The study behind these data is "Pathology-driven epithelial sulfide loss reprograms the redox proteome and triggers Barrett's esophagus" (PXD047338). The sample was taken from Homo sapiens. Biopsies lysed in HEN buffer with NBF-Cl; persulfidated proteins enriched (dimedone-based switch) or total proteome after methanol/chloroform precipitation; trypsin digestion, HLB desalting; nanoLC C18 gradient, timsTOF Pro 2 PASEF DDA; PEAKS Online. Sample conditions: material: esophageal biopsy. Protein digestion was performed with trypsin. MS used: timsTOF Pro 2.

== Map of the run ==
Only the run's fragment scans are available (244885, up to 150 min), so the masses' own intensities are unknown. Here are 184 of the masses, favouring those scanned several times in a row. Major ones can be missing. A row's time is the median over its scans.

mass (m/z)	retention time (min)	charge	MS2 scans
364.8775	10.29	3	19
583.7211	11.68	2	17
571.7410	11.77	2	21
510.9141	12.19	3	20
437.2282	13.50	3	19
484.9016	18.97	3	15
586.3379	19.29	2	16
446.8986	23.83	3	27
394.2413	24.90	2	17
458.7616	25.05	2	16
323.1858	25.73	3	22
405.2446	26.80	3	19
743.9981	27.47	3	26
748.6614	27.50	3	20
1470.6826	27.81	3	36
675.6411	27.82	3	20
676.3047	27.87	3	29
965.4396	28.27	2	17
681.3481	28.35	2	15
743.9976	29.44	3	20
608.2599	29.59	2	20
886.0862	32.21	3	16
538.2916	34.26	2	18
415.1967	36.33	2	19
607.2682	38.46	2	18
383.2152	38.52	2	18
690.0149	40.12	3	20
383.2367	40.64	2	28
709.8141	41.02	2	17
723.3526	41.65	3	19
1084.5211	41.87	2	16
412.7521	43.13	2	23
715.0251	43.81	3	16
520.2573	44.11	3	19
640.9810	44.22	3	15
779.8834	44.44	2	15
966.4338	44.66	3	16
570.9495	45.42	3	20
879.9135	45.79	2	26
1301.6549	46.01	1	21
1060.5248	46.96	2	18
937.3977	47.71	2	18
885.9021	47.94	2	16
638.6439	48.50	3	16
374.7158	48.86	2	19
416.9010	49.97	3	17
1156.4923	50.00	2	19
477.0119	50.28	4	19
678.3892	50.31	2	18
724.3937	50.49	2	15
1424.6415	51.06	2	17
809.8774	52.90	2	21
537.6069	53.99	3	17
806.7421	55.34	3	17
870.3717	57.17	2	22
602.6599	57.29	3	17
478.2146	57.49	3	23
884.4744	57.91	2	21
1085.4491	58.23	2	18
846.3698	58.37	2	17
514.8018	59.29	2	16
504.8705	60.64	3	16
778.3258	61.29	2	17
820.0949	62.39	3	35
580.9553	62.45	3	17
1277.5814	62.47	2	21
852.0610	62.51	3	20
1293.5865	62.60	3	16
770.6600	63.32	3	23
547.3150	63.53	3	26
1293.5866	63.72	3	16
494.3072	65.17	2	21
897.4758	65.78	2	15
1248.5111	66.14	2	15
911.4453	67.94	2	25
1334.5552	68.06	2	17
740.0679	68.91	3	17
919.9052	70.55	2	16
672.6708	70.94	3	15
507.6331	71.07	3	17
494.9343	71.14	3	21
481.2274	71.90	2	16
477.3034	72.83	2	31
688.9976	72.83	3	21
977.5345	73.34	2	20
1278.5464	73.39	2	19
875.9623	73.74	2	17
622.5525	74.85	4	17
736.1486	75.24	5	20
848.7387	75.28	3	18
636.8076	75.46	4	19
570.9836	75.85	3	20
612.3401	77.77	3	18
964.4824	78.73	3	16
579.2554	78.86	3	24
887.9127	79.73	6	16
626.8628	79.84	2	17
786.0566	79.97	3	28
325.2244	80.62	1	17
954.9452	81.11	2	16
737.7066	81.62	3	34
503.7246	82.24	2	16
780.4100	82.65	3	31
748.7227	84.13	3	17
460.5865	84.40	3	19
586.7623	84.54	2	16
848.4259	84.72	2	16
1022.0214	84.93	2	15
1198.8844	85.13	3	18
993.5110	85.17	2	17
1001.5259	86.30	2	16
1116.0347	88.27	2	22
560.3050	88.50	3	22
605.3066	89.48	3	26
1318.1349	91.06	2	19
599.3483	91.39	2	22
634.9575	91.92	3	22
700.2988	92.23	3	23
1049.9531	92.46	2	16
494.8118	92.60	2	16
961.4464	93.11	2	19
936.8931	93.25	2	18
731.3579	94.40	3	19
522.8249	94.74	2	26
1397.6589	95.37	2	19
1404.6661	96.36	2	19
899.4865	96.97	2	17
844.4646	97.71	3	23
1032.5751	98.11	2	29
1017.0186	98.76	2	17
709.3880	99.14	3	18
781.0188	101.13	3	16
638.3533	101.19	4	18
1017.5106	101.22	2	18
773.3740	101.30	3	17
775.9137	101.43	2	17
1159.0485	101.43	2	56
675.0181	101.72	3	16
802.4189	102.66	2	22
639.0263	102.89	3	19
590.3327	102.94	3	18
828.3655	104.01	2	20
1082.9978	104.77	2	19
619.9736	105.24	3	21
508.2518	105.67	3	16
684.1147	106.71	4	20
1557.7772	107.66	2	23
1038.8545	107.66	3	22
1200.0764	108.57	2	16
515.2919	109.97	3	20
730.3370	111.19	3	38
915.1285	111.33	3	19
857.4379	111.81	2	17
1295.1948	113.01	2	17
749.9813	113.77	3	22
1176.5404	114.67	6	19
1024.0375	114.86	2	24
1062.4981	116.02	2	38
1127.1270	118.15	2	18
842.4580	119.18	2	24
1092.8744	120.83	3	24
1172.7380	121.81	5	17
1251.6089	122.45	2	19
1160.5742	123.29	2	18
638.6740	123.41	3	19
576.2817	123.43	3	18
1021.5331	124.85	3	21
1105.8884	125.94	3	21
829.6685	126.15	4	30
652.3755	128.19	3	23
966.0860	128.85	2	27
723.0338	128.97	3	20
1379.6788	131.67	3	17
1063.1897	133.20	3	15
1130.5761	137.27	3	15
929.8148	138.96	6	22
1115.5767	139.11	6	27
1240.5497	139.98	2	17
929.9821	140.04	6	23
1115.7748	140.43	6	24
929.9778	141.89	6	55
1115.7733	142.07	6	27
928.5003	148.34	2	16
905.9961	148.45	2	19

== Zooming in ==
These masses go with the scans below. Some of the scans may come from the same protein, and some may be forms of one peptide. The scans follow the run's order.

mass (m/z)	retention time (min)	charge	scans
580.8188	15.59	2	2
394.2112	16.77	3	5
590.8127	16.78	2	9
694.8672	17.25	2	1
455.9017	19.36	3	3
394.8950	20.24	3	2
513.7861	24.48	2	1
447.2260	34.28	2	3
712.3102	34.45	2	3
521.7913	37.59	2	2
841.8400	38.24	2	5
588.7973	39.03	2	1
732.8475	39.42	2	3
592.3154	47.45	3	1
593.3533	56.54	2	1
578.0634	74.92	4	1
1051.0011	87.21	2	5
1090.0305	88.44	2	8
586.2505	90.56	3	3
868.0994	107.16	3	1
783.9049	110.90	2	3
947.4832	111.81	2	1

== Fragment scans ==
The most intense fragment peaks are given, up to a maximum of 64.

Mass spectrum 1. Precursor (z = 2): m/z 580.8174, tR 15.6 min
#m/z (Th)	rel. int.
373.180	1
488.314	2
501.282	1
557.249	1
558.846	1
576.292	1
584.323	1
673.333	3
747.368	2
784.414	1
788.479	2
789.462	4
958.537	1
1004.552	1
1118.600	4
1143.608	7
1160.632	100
Best hit: RTDKGDLSLR, good
From: Tumor-associated calcium signal transducer 2 (TACSTD2, P09758)
Fragment ions: 373.18 [b3], 488.31 [y4], 501.28 [b4], 673.33 [b6], 788.48 [y7], 1004.55 [y9]

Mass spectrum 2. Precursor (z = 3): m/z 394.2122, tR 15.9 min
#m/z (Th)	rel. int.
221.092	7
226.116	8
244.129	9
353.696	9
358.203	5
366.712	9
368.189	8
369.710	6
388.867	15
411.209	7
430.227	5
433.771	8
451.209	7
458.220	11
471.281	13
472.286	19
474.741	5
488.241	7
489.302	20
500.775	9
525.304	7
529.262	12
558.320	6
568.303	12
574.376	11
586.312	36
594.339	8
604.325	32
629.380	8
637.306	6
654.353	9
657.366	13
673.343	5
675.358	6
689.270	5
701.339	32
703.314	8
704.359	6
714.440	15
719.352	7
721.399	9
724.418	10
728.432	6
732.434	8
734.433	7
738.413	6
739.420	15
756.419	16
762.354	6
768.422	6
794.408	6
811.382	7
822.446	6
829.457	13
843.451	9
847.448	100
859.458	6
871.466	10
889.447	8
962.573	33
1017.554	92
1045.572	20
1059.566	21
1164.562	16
Best hit: YGIDKDKVDK, firm
From: Src substrate cortactin (CTTN, Q14247)
Fragment ions: 221.09 [b2], 244.13 [y2-H2O], 358.20 [y6-NH3 2+], 366.71 [y6 2+], 458.22 [int DKVD], 489.30 [y4], 500.78 [y9-NH3 2+], 586.31 [y5-H2O], 604.33 [y5], 732.43 [y6], 847.45 [y7], 1017.55 [y9]

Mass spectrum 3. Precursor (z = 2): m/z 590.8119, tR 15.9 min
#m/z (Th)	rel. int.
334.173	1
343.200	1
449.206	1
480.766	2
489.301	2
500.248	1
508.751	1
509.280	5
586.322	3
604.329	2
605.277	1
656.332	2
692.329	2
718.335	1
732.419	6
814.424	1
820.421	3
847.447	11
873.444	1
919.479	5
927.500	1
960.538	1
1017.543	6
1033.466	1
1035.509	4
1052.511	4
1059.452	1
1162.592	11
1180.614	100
The same neutral mass as scan 2, at another charge and at about the same time. Shared peaks include scan 2's y4, y5, y6, y7 and y9.
Best hit: YGIDKDKVDK, firm
From: Src substrate cortactin (CTTN, Q14247)
Fragment ions: 334.17 [b3], 343.20 [y3-H2O], 449.21 [b4], 480.77 [y8 2+], 489.30 [y4], 508.75 [b9-H2O 2+], 509.28 [y9 2+], 586.32 [y5-H2O], 604.33 [y5], 692.33 [b6], 732.42 [y6], 820.42 [b7], 847.45 [y7], 919.48 [b8], 960.54 [y8], 1017.54 [y9], 1180.61 [prec]

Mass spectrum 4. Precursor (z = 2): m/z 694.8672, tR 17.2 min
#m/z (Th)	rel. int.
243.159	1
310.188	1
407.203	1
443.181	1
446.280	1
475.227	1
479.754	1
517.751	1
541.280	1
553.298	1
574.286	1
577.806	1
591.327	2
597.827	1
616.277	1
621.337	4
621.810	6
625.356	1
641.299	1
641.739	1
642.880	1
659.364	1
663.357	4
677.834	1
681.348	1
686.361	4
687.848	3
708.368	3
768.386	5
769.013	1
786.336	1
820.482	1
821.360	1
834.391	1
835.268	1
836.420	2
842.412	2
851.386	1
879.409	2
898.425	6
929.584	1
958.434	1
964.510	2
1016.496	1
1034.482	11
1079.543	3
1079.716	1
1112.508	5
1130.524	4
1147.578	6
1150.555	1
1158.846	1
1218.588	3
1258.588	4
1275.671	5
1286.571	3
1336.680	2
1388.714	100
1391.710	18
Best hit: LQLHESQKDYK, good
From: Src substrate cortactin (CTTN, Q14247)
Fragment ions: 517.75 [y8 2+], 553.30 [y4], 574.29 [y9 2+], 621.34 [b5], 621.81 [b10 2+], 663.36 [y5-H2O], 681.35 [y5], 686.36 [prec-NH3 2+], 708.37 [b6], 768.39 [y6], 836.42 [b7], 879.41 [y7-H2O], 964.51 [b8], 1016.50 [y8-H2O], 1034.48 [y8], 1079.54 [b9], 1147.58 [y9], 1258.59 [y10-NH3], 1388.71 [prec]

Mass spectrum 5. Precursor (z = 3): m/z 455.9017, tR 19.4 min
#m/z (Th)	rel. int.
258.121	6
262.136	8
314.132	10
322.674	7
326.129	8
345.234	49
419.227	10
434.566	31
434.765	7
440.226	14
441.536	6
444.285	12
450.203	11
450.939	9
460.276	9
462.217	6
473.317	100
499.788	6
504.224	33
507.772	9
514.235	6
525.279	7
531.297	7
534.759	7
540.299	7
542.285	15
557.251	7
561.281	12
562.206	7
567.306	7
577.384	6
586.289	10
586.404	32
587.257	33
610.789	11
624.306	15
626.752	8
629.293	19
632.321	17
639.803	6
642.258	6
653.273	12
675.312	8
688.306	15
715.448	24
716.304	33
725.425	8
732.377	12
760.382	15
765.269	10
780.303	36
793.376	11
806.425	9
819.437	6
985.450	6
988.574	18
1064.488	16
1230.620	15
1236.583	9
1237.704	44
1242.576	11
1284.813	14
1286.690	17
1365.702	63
Best hit: M(ox)RAEM(ox)ELGLRK, good
From: Hexokinase-1 (HK1, P19367)
Fragment ions: 440.23 [b4-CH4SO], 473.32 [y4], 504.22 [b4], 586.40 [y5], 587.26 [b5-CH4SO], 715.45 [y6], 716.30 [b6-CH4SO], 780.30 [b6], 1365.70 [prec]

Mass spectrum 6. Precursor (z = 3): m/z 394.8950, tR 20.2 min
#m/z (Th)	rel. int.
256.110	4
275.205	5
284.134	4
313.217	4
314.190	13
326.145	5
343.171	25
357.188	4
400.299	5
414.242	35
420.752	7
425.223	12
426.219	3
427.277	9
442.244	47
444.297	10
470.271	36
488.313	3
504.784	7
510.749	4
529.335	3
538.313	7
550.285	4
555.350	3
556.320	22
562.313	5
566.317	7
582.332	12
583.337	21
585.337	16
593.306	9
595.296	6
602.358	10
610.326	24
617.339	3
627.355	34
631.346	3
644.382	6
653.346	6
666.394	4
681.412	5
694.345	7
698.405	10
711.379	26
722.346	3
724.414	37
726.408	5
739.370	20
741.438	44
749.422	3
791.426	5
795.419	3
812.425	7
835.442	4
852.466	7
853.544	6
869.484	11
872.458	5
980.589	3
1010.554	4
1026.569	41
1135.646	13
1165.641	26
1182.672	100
Best hit: RGEVPAELRR, firm
From: NSFL1 cofactor p47 (NSFL1C, Q9UNZ2)
Fragment ions: 314.19 [y2-NH3], 326.15 [b3-NH3], 343.17 [b3], 414.24 [a4], 420.75 [y7 2+], 427.28 [y3-NH3], 442.24 [b4], 444.30 [y3], 470.27 [int AELR], 504.78 [b9 2+], 556.32 [y4-NH3], 582.33 [a6], 593.31 [b6-NH3], 610.33 [b6], 627.36 [y5-NH3], 644.38 [y5], 711.38 [a7], 722.35 [b7-NH3], 724.41 [y6-NH3], 739.37 [b7], 741.44 [y6], 835.44 [b8-NH3], 852.47 [b8], 1026.57 [y9], 1182.67 [prec]

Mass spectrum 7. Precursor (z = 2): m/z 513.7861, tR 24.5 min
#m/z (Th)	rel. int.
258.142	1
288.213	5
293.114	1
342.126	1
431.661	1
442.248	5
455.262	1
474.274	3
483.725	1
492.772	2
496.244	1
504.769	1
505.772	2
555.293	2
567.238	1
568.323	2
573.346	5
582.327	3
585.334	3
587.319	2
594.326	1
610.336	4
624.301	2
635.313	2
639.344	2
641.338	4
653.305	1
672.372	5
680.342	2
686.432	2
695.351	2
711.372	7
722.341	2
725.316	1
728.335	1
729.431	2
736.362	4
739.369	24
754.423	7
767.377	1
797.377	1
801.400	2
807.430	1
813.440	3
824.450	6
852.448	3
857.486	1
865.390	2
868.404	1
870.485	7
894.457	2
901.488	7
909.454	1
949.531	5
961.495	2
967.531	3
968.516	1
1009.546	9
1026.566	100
Relative to scan 6, the neutral mass is about 156.11 Da lighter. The peaks in common include that scan's b4, b6, b7 and b8. Shifted by that mass: scan 6's y6 to 585.33 (y5 here).
Best hit: RGEVPAELR, firm
From: NSFL1 cofactor p47 (NSFL1C, Q9UNZ2)
Fragment ions: 442.25 [b4], 585.33 [y5], 610.34 [b6], 711.37 [a7], 722.34 [b7-NH3], 739.37 [b7], 813.44 [y7], 852.45 [b8], 870.49 [y8], 1026.57 [prec]

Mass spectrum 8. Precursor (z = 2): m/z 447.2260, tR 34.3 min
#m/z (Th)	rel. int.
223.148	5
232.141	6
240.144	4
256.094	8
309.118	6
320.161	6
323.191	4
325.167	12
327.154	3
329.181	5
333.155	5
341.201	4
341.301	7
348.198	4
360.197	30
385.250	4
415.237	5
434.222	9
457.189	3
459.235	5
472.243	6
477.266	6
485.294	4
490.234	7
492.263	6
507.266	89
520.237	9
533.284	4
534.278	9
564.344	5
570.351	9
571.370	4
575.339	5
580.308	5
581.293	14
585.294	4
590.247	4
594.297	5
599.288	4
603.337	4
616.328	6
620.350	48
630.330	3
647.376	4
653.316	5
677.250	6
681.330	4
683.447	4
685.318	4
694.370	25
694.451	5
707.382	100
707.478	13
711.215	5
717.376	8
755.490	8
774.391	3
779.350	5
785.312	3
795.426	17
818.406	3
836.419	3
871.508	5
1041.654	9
Best hit: GESLFQGR, firm
From: Tumor-associated calcium signal transducer 2 (TACSTD2, P09758)
Fragment ions: 232.14 [y2], 256.09 [b3-H2O], 333.16 [int FQG], 360.20 [y3], 490.23 [y4-NH3], 507.27 [y4], 620.35 [y5], 707.38 [y6], 818.41 [y7-H2O], 836.42 [y7]

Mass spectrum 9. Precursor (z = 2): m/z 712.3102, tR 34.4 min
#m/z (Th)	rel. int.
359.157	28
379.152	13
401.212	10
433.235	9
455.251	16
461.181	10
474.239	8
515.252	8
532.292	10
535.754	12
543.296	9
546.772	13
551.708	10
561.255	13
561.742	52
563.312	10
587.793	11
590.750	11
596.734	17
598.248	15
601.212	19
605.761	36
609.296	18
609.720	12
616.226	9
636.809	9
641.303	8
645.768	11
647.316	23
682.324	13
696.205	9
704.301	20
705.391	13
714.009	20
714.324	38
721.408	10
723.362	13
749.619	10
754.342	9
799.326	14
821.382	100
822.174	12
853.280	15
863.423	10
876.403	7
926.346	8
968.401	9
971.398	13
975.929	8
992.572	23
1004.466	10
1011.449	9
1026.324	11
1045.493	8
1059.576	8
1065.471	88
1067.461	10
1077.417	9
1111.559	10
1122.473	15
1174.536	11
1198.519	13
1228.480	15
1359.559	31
Best hit: DVSGPM(ox)PDSYSPR, good
From: Valine--tRNA ligase (VARS1, P26640)
Fragment ions: 359.16 [b4], 561.74 [y10 2+], 609.30 [y5], 821.38 [y7], 968.40 [y8], 1065.47 [y9], 1122.47 [y10]

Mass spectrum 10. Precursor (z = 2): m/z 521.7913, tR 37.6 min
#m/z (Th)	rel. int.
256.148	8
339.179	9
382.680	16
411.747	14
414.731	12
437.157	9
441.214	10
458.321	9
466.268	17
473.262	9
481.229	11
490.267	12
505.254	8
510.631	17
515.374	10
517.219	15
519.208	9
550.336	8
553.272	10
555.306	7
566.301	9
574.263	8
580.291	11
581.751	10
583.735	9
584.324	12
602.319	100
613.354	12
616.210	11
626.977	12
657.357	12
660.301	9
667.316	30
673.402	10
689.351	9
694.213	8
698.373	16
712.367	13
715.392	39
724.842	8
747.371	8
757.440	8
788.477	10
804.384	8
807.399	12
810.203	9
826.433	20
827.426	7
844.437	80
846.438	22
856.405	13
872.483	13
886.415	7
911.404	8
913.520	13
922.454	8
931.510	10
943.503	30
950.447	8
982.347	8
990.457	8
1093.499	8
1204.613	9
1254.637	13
Best hit: VVEIPEGATK, good
From: Thrombospondin type-1 domain-containing protein 4 (THSD4, Q6ZMP0)
Fragment ions: 505.25 [y5], 602.32 [y6], 698.37 [y7-NH3], 715.39 [y7], 826.43 [y8-H2O], 844.44 [y8], 943.50 [y9]

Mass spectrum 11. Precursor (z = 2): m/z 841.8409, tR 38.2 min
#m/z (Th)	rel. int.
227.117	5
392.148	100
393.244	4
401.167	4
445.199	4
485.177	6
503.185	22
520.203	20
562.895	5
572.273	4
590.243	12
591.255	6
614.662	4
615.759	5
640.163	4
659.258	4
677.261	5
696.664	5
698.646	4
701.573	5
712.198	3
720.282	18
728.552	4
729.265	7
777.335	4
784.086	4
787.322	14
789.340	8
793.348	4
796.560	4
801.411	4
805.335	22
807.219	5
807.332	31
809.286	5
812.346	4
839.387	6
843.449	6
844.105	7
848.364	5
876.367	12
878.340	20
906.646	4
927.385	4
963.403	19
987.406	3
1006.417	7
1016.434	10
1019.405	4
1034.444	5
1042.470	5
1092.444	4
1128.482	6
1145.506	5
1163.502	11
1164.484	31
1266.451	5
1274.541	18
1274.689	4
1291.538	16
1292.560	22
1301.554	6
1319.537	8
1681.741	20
Best hit: FESPESQASAEQPEM(ox), firm
From: Vacuolar protein sorting-associated protein 26A (VPS26A, O75436)
Fragment ions: 392.15 [y3], 401.17 [int SPES], 503.19 [y4-NH3], 520.20 [y4], 590.24 [b5], 659.26 [b6-H2O], 720.28 [y6], 777.34 [a7], 787.32 [b7-H2O], 805.34 [b7], 807.33 [y7], 876.37 [b8], 878.34 [y8], 963.40 [b9], 1006.42 [y9], 1016.43 [b10-H2O], 1034.44 [b10], 1163.50 [b11], 1274.54 [b12-NH3], 1291.54 [b12], 1301.55 [y12-H2O], 1319.54 [y12]

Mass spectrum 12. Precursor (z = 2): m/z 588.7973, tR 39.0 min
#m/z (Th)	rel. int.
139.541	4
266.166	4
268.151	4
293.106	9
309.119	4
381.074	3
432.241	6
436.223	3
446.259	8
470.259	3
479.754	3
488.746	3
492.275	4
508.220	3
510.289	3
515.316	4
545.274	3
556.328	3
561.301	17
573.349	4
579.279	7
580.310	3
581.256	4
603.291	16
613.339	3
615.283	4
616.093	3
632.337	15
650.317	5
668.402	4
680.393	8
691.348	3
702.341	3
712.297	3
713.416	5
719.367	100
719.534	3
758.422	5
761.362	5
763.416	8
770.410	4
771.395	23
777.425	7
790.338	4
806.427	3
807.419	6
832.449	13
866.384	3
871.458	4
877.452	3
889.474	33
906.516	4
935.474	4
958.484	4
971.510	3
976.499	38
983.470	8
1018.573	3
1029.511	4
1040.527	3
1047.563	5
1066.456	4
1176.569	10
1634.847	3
Best hit: EASGLSADSLAR, firm
From: Epithelial splicing regulatory protein 2 (ESRP2, Q9H6T0)
Fragment ions: 479.75 [y10-H2O 2+], 561.30 [y5], 632.34 [y6], 702.34 [y7-NH3], 719.37 [y7], 832.45 [y8], 871.46 [y9-H2O], 889.47 [y9], 958.48 [y10-H2O], 976.50 [y10], 1047.56 [y11]

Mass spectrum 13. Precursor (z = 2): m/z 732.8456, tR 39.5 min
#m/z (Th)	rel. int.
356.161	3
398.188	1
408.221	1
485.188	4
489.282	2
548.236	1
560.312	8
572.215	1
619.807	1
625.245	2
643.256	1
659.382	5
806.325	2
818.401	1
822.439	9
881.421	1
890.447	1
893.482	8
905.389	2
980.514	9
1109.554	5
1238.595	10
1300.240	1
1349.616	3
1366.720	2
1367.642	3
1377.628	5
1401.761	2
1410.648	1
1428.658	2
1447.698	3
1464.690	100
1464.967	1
Best hit: PEEESAYVAGEKR, firm
From: NSFL1 cofactor p47 (NSFL1C, Q9UNZ2)
Fragment ions: 485.19 [b4], 489.28 [y4], 560.31 [y5], 572.22 [b5], 619.81 [y11 2+], 625.25 [b6-H2O], 643.26 [b6], 659.38 [y6], 806.33 [b7], 822.44 [y7], 893.48 [y8], 905.39 [b8], 980.51 [y9], 1109.55 [y10], 1238.60 [y11], 1349.62 [y12-H2O], 1367.64 [y12], 1464.69 [prec]

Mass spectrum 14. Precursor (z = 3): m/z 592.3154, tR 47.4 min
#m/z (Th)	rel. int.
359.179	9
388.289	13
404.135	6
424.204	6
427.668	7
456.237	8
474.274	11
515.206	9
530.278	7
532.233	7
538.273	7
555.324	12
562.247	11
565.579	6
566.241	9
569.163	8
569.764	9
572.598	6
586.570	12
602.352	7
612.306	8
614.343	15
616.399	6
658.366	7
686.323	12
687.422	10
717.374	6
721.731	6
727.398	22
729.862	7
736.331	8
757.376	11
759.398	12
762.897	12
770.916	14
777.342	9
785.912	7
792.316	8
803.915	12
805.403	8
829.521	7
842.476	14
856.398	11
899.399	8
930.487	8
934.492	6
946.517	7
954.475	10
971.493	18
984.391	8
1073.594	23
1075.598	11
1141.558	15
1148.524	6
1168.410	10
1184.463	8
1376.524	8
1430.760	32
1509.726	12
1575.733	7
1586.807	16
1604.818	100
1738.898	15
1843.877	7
Best hit: GLSSDNKPM(ox)VNLDKLK, firm
From: SAP domain-containing ribonucleoprotein (SARNP, P82979)
Fragment ions: 388.29 [y3], 404.14 [int SSDN], 616.40 [y5], 658.37 [y11 2+], 727.40 [y13-CH4SO 2+], 759.40 [y13 2+], 1073.59 [y9], 1430.76 [y12], 1586.81 [y14-H2O], 1604.82 [y14]

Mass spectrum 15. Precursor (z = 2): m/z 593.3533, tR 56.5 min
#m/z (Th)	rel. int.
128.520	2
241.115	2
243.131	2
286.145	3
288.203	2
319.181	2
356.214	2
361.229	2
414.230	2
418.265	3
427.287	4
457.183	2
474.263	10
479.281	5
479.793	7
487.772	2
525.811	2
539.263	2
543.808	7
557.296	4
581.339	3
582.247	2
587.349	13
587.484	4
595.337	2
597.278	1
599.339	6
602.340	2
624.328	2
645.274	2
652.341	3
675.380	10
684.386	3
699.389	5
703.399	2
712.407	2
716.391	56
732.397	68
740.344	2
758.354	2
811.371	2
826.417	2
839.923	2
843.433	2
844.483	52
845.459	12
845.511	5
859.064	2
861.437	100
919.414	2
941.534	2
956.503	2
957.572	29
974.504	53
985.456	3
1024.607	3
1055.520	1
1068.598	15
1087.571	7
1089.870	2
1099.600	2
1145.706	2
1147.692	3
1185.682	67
Best hit: VEIKELGELR, good
From: Tumor-associated calcium signal transducer 2 (TACSTD2, P09758)
Fragment ions: 288.20 [y2], 414.23 [y7-NH3 2+], 474.26 [y4], 479.28 [y8 2+], 543.81 [y9 2+], 587.35 [y5], 599.34 [b5], 716.39 [y6], 844.48 [y7], 957.57 [y8], 1068.60 [y9-H2O], 1185.68 [prec]

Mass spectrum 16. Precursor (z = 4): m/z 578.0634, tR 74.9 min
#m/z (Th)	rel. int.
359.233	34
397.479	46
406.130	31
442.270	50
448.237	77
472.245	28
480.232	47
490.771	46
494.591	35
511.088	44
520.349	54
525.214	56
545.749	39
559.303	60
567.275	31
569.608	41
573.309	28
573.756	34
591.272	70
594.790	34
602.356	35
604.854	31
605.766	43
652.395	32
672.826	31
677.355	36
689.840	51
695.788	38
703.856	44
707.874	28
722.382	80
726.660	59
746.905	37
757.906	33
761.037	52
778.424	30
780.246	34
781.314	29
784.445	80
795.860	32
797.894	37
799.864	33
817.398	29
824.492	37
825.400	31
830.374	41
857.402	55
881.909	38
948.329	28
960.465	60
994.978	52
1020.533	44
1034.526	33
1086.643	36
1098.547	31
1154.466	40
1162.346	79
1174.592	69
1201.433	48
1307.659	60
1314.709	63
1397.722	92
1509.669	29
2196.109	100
Best hit: LTSKEEELKDIQNM(ox)NFLLK, good
From: Kinectin (KTN1, Q86UP2)
Fragment ions: 448.24 [y7 2+], 472.25 [b12 3+], 520.35 [y4], 559.30 [b5], 707.87 [b12 2+], 746.91 [y12 2+], 817.40 [b7], 960.47 [b16-NH3 2+], 1098.55 [y18 2+], 1397.72 [b12-NH3], 2196.11 [y18]

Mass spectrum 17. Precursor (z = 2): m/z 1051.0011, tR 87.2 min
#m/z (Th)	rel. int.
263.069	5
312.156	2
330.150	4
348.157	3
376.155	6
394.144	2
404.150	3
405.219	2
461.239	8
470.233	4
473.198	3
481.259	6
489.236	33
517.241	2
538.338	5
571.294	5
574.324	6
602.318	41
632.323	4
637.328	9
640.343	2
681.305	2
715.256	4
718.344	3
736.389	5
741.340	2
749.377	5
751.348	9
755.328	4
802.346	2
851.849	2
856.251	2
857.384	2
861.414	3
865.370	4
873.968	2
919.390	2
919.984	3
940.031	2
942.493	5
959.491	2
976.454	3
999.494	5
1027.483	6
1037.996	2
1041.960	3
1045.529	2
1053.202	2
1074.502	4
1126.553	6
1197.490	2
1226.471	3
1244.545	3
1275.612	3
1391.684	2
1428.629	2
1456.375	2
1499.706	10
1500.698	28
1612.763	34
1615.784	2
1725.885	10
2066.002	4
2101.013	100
Best hit: DM(ox)IILPEM(diox)VGSMVGVYNGK, speculative / DM(ox)IILPEMVGSM(diox)VGVYNGK, speculative
The doubt is over which residue is modified.
From: Small ribosomal subunit protein uS19 (RPS15, P62841), if the peptide is right
Fragment ions, taking the likeliest candidate: 263.07 [b2], 312.16 [b3-CH4SO], 348.16 [a3], 376.16 [b3], 461.24 [a4], 489.24 [b4], 574.32 [a5], 602.32 [b5], 637.33 [y6], 736.39 [y7], 741.34 [y14-H2O 2+], 919.98 [y17 2+], 1499.71 [y14], 1612.76 [y15], 1725.89 [y16]

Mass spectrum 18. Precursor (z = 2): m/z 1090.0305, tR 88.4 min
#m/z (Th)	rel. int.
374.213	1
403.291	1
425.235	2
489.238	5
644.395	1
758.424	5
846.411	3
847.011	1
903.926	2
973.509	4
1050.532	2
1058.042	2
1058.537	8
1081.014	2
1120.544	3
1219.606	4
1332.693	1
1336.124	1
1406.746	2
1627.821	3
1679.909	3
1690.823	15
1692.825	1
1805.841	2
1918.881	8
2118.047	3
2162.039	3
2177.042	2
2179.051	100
Best hit: M(ox)LLDPMGGIVM(diox)TNDGNAILR, speculative / M(ox)LLDPM(diox)GGIVMTNDGNAILR, speculative
The doubt is over which residue is modified.
From: T-complex protein 1 subunit gamma (CCT3, P49368), if the peptide is right
Fragment ions, taking the likeliest candidate: 374.21 [b3], 489.24 [b4], 758.42 [y7], 973.51 [y9], 1081.01 [prec-H2O 2+], 1690.82 [y16], 1805.84 [y17], 2179.05 [prec]

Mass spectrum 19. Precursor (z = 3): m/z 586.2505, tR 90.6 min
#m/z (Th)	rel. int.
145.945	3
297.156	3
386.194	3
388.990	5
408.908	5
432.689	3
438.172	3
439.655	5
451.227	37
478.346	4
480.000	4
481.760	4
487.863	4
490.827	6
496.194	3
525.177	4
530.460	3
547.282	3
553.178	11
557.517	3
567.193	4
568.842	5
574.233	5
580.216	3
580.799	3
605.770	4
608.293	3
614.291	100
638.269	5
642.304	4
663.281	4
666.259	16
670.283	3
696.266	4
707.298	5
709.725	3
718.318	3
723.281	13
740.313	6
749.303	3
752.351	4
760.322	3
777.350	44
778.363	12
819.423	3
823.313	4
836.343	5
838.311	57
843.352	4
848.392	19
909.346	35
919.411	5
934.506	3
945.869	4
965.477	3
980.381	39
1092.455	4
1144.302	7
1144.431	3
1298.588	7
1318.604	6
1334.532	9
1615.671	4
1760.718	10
Best hit: AAGDVDIGDAAYYFER with an aluminium ion in place of three protons (+23.958 Da); the site is not settled, good
From: Tumor-associated calcium signal transducer 2 (TACSTD2, P09758)
Fragment ions: 451.23 [y3], 553.18 [b6], 614.29 [y4], 638.27 [a7], 666.26 [b7], 723.28 [b8], 760.32 [y5-NH3], 777.35 [y5], 838.31 [b9], 843.35 [y15 2+], 848.39 [y6], 909.35 [b10], 919.41 [y7], 980.38 [b11]

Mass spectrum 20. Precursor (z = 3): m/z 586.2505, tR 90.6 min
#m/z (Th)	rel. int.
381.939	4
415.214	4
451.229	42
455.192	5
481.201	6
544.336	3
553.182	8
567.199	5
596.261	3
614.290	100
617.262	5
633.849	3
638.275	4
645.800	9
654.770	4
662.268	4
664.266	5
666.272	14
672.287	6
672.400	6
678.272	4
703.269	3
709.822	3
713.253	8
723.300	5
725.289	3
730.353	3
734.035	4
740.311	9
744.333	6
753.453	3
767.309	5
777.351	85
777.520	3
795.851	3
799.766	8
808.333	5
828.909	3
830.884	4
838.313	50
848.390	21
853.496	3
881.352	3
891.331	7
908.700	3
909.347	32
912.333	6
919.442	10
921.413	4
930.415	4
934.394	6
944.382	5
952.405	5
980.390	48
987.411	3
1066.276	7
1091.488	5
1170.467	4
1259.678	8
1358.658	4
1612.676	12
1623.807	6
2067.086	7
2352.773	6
The same precursor as scan 19 and at about the same time. A modification may sit on another residue here, which would move the fragments between the two sites. The peaks in common include scan 19's b7, b9, b10, b11, y3, y4, y5 and y6.
Best hit: AAGDVDIGDAAYYFER with an aluminium ion in place of three protons (+23.958 Da) (unlocalised), good
From: Tumor-associated calcium signal transducer 2 (TACSTD2, P09758)
Fragment ions: 451.23 [y3], 553.18 [b6], 614.29 [y4], 638.28 [a7], 666.27 [b7], 672.29 [y11 2+], 723.30 [b8], 777.35 [y5], 838.31 [b9], 848.39 [y6], 881.35 [a10], 891.33 [b10-H2O], 909.35 [b10], 919.44 [y7], 980.39 [b11], 1091.49 [y9]

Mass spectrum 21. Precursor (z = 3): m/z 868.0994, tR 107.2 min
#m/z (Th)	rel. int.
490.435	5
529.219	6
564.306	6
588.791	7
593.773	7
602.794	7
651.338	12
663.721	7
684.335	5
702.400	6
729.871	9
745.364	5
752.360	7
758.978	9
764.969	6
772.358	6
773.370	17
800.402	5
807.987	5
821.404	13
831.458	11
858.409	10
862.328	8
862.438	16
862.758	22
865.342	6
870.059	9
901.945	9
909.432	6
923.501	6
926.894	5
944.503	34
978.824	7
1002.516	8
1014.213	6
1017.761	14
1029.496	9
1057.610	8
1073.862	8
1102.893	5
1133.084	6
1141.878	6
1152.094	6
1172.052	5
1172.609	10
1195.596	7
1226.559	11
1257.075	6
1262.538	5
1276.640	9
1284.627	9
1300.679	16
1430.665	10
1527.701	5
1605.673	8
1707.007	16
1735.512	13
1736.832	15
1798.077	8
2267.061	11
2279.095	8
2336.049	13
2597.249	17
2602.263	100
Best hit: VNKEESLQM(ox)QVQDILEQNEALK, good
From: Kinectin (KTN1, Q86UP2)
Fragment ions: 593.77 [b10-NH3 2+], 773.37 [b13 2+], 800.40 [b7], 821.40 [b14-NH3 2+], 862.44 [prec-NH3 3+], 901.95 [y15 2+], 944.50 [y8], 1172.05 [b20 2+], 1172.61 [y10], 1284.63 [b11-H2O], 1300.68 [y11], 1430.67 [b12], 1527.70 [b13-H2O], 2279.10 [b20-CH4SO]

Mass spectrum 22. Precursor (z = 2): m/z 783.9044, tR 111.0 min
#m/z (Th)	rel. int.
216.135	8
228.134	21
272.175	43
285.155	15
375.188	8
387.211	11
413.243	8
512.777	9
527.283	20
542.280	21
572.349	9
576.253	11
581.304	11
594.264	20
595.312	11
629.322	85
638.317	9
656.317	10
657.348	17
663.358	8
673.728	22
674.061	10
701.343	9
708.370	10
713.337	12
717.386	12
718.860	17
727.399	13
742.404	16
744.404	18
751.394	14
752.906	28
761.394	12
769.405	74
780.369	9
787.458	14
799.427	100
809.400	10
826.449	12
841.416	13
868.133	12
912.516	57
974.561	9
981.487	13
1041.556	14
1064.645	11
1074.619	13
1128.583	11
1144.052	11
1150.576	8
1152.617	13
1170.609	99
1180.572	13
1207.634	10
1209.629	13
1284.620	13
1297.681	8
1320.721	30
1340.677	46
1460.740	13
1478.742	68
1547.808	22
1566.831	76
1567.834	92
Best hit: M(ox)VTM(ox)VSVLEDLIGK, tentative
From: CDK5 regulatory subunit-associated protein 3 (CDK5RAP3, Q96JB5), if the peptide is right
Fragment ions: 576.25 [b5-H2O], 594.26 [b5], 657.35 [y6-NH3], 780.37 [b7], 787.46 [y7], 1320.72 [y12]

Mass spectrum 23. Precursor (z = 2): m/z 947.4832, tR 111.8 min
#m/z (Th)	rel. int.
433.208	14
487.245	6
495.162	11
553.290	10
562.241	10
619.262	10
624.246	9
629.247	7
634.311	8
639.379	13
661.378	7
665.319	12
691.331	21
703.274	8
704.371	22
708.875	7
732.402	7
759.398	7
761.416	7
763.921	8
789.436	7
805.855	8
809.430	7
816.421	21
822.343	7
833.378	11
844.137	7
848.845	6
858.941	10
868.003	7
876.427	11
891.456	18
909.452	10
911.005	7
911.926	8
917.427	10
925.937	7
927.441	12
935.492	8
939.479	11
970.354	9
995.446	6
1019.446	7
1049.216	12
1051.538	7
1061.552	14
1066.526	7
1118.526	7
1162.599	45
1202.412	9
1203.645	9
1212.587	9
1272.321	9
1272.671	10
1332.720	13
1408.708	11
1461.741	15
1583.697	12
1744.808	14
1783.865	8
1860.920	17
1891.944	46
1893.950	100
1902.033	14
Best hit: TW(diox)IEGLTGLSIGPDFQK, good
From: Calponin-2 (CNN2, Q99439)
Fragment ions: 433.21 [b3], 562.24 [b4], 619.26 [b5], 634.31 [y5], 691.33 [y6], 891.46 [y8], 1061.55 [y10], 1162.60 [y11], 1203.65 [b11], 1332.72 [y13], 1461.74 [y14], 1893.95 [prec]

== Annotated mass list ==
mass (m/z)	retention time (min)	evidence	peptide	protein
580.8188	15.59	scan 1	RTDKGDLSLR	TACSTD2
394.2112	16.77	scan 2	YGIDKDKVDK	CTTN
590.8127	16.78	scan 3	YGIDKDKVDK	CTTN
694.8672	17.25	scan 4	LQLHESQKDYK	CTTN
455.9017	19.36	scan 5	M(ox)RAEM(ox)ELGLRK	HK1
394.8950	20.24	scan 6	RGEVPAELRR	NSFL1C
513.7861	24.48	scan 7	RGEVPAELR	NSFL1C
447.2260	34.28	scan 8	GESLFQGR	TACSTD2
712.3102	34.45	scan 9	DVSGPM(ox)PDSYSPR	VARS1
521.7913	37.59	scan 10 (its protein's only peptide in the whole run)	VVEIPEGATK	THSD4 (rests on one peptide)
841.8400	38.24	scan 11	FESPESQASAEQPEM(ox)	VPS26A
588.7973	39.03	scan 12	EASGLSADSLAR	ESRP2
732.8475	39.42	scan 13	PEEESAYVAGEKR	NSFL1C
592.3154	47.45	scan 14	GLSSDNKPM(ox)VNLDKLK	SARNP
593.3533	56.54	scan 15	VEIKELGELR	TACSTD2
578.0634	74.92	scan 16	LTSKEEELKDIQNM(ox)NFLLK	KTN1
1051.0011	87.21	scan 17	DM(ox)IILPEM(diox)VGSMVGVYNGK (only a guess)	RPS15, if the peptide is right
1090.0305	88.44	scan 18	M(ox)LLDPMGGIVM(diox)TNDGNAILR (only a guess)	CCT3, if the peptide is right
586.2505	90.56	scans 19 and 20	AAGDVDIGDAAYYFER with an aluminium ion in place of three protons (+23.958 Da); the site is not settled	TACSTD2
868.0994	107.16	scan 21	VNKEESLQM(ox)QVQDILEQNEALK	KTN1
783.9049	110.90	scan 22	M(ox)VTM(ox)VSVLEDLIGK (uncertain)	CDK5RAP3, if the peptide is right
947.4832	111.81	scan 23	TW(diox)IEGLTGLSIGPDFQK	CNN2

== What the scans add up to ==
- Scans 1, 8, 15, 19 and 20: 4 peptides of Tumor-associated calcium signal transducer 2 (TACSTD2, P09758). These scans cover residues 135-144, 213-228, 232-239 and 309-318 of its 323 residues.
- Scans 2, 3 and 4: 2 peptides of Src substrate cortactin (CTTN, Q14247). These scans cover residues 199-208 and 256-266 of its 550 residues.
- Scans 6, 7 and 13: 3 peptides of NSFL1 cofactor p47 (NSFL1C, Q9UNZ2). These scans cover residues 161-173 and 215-224 of its 370 residues.
- Scans 16 and 21: 2 peptides of Kinectin (KTN1, Q86UP2). These scans cover residues 561-582 and 630-648 of its 1357 residues.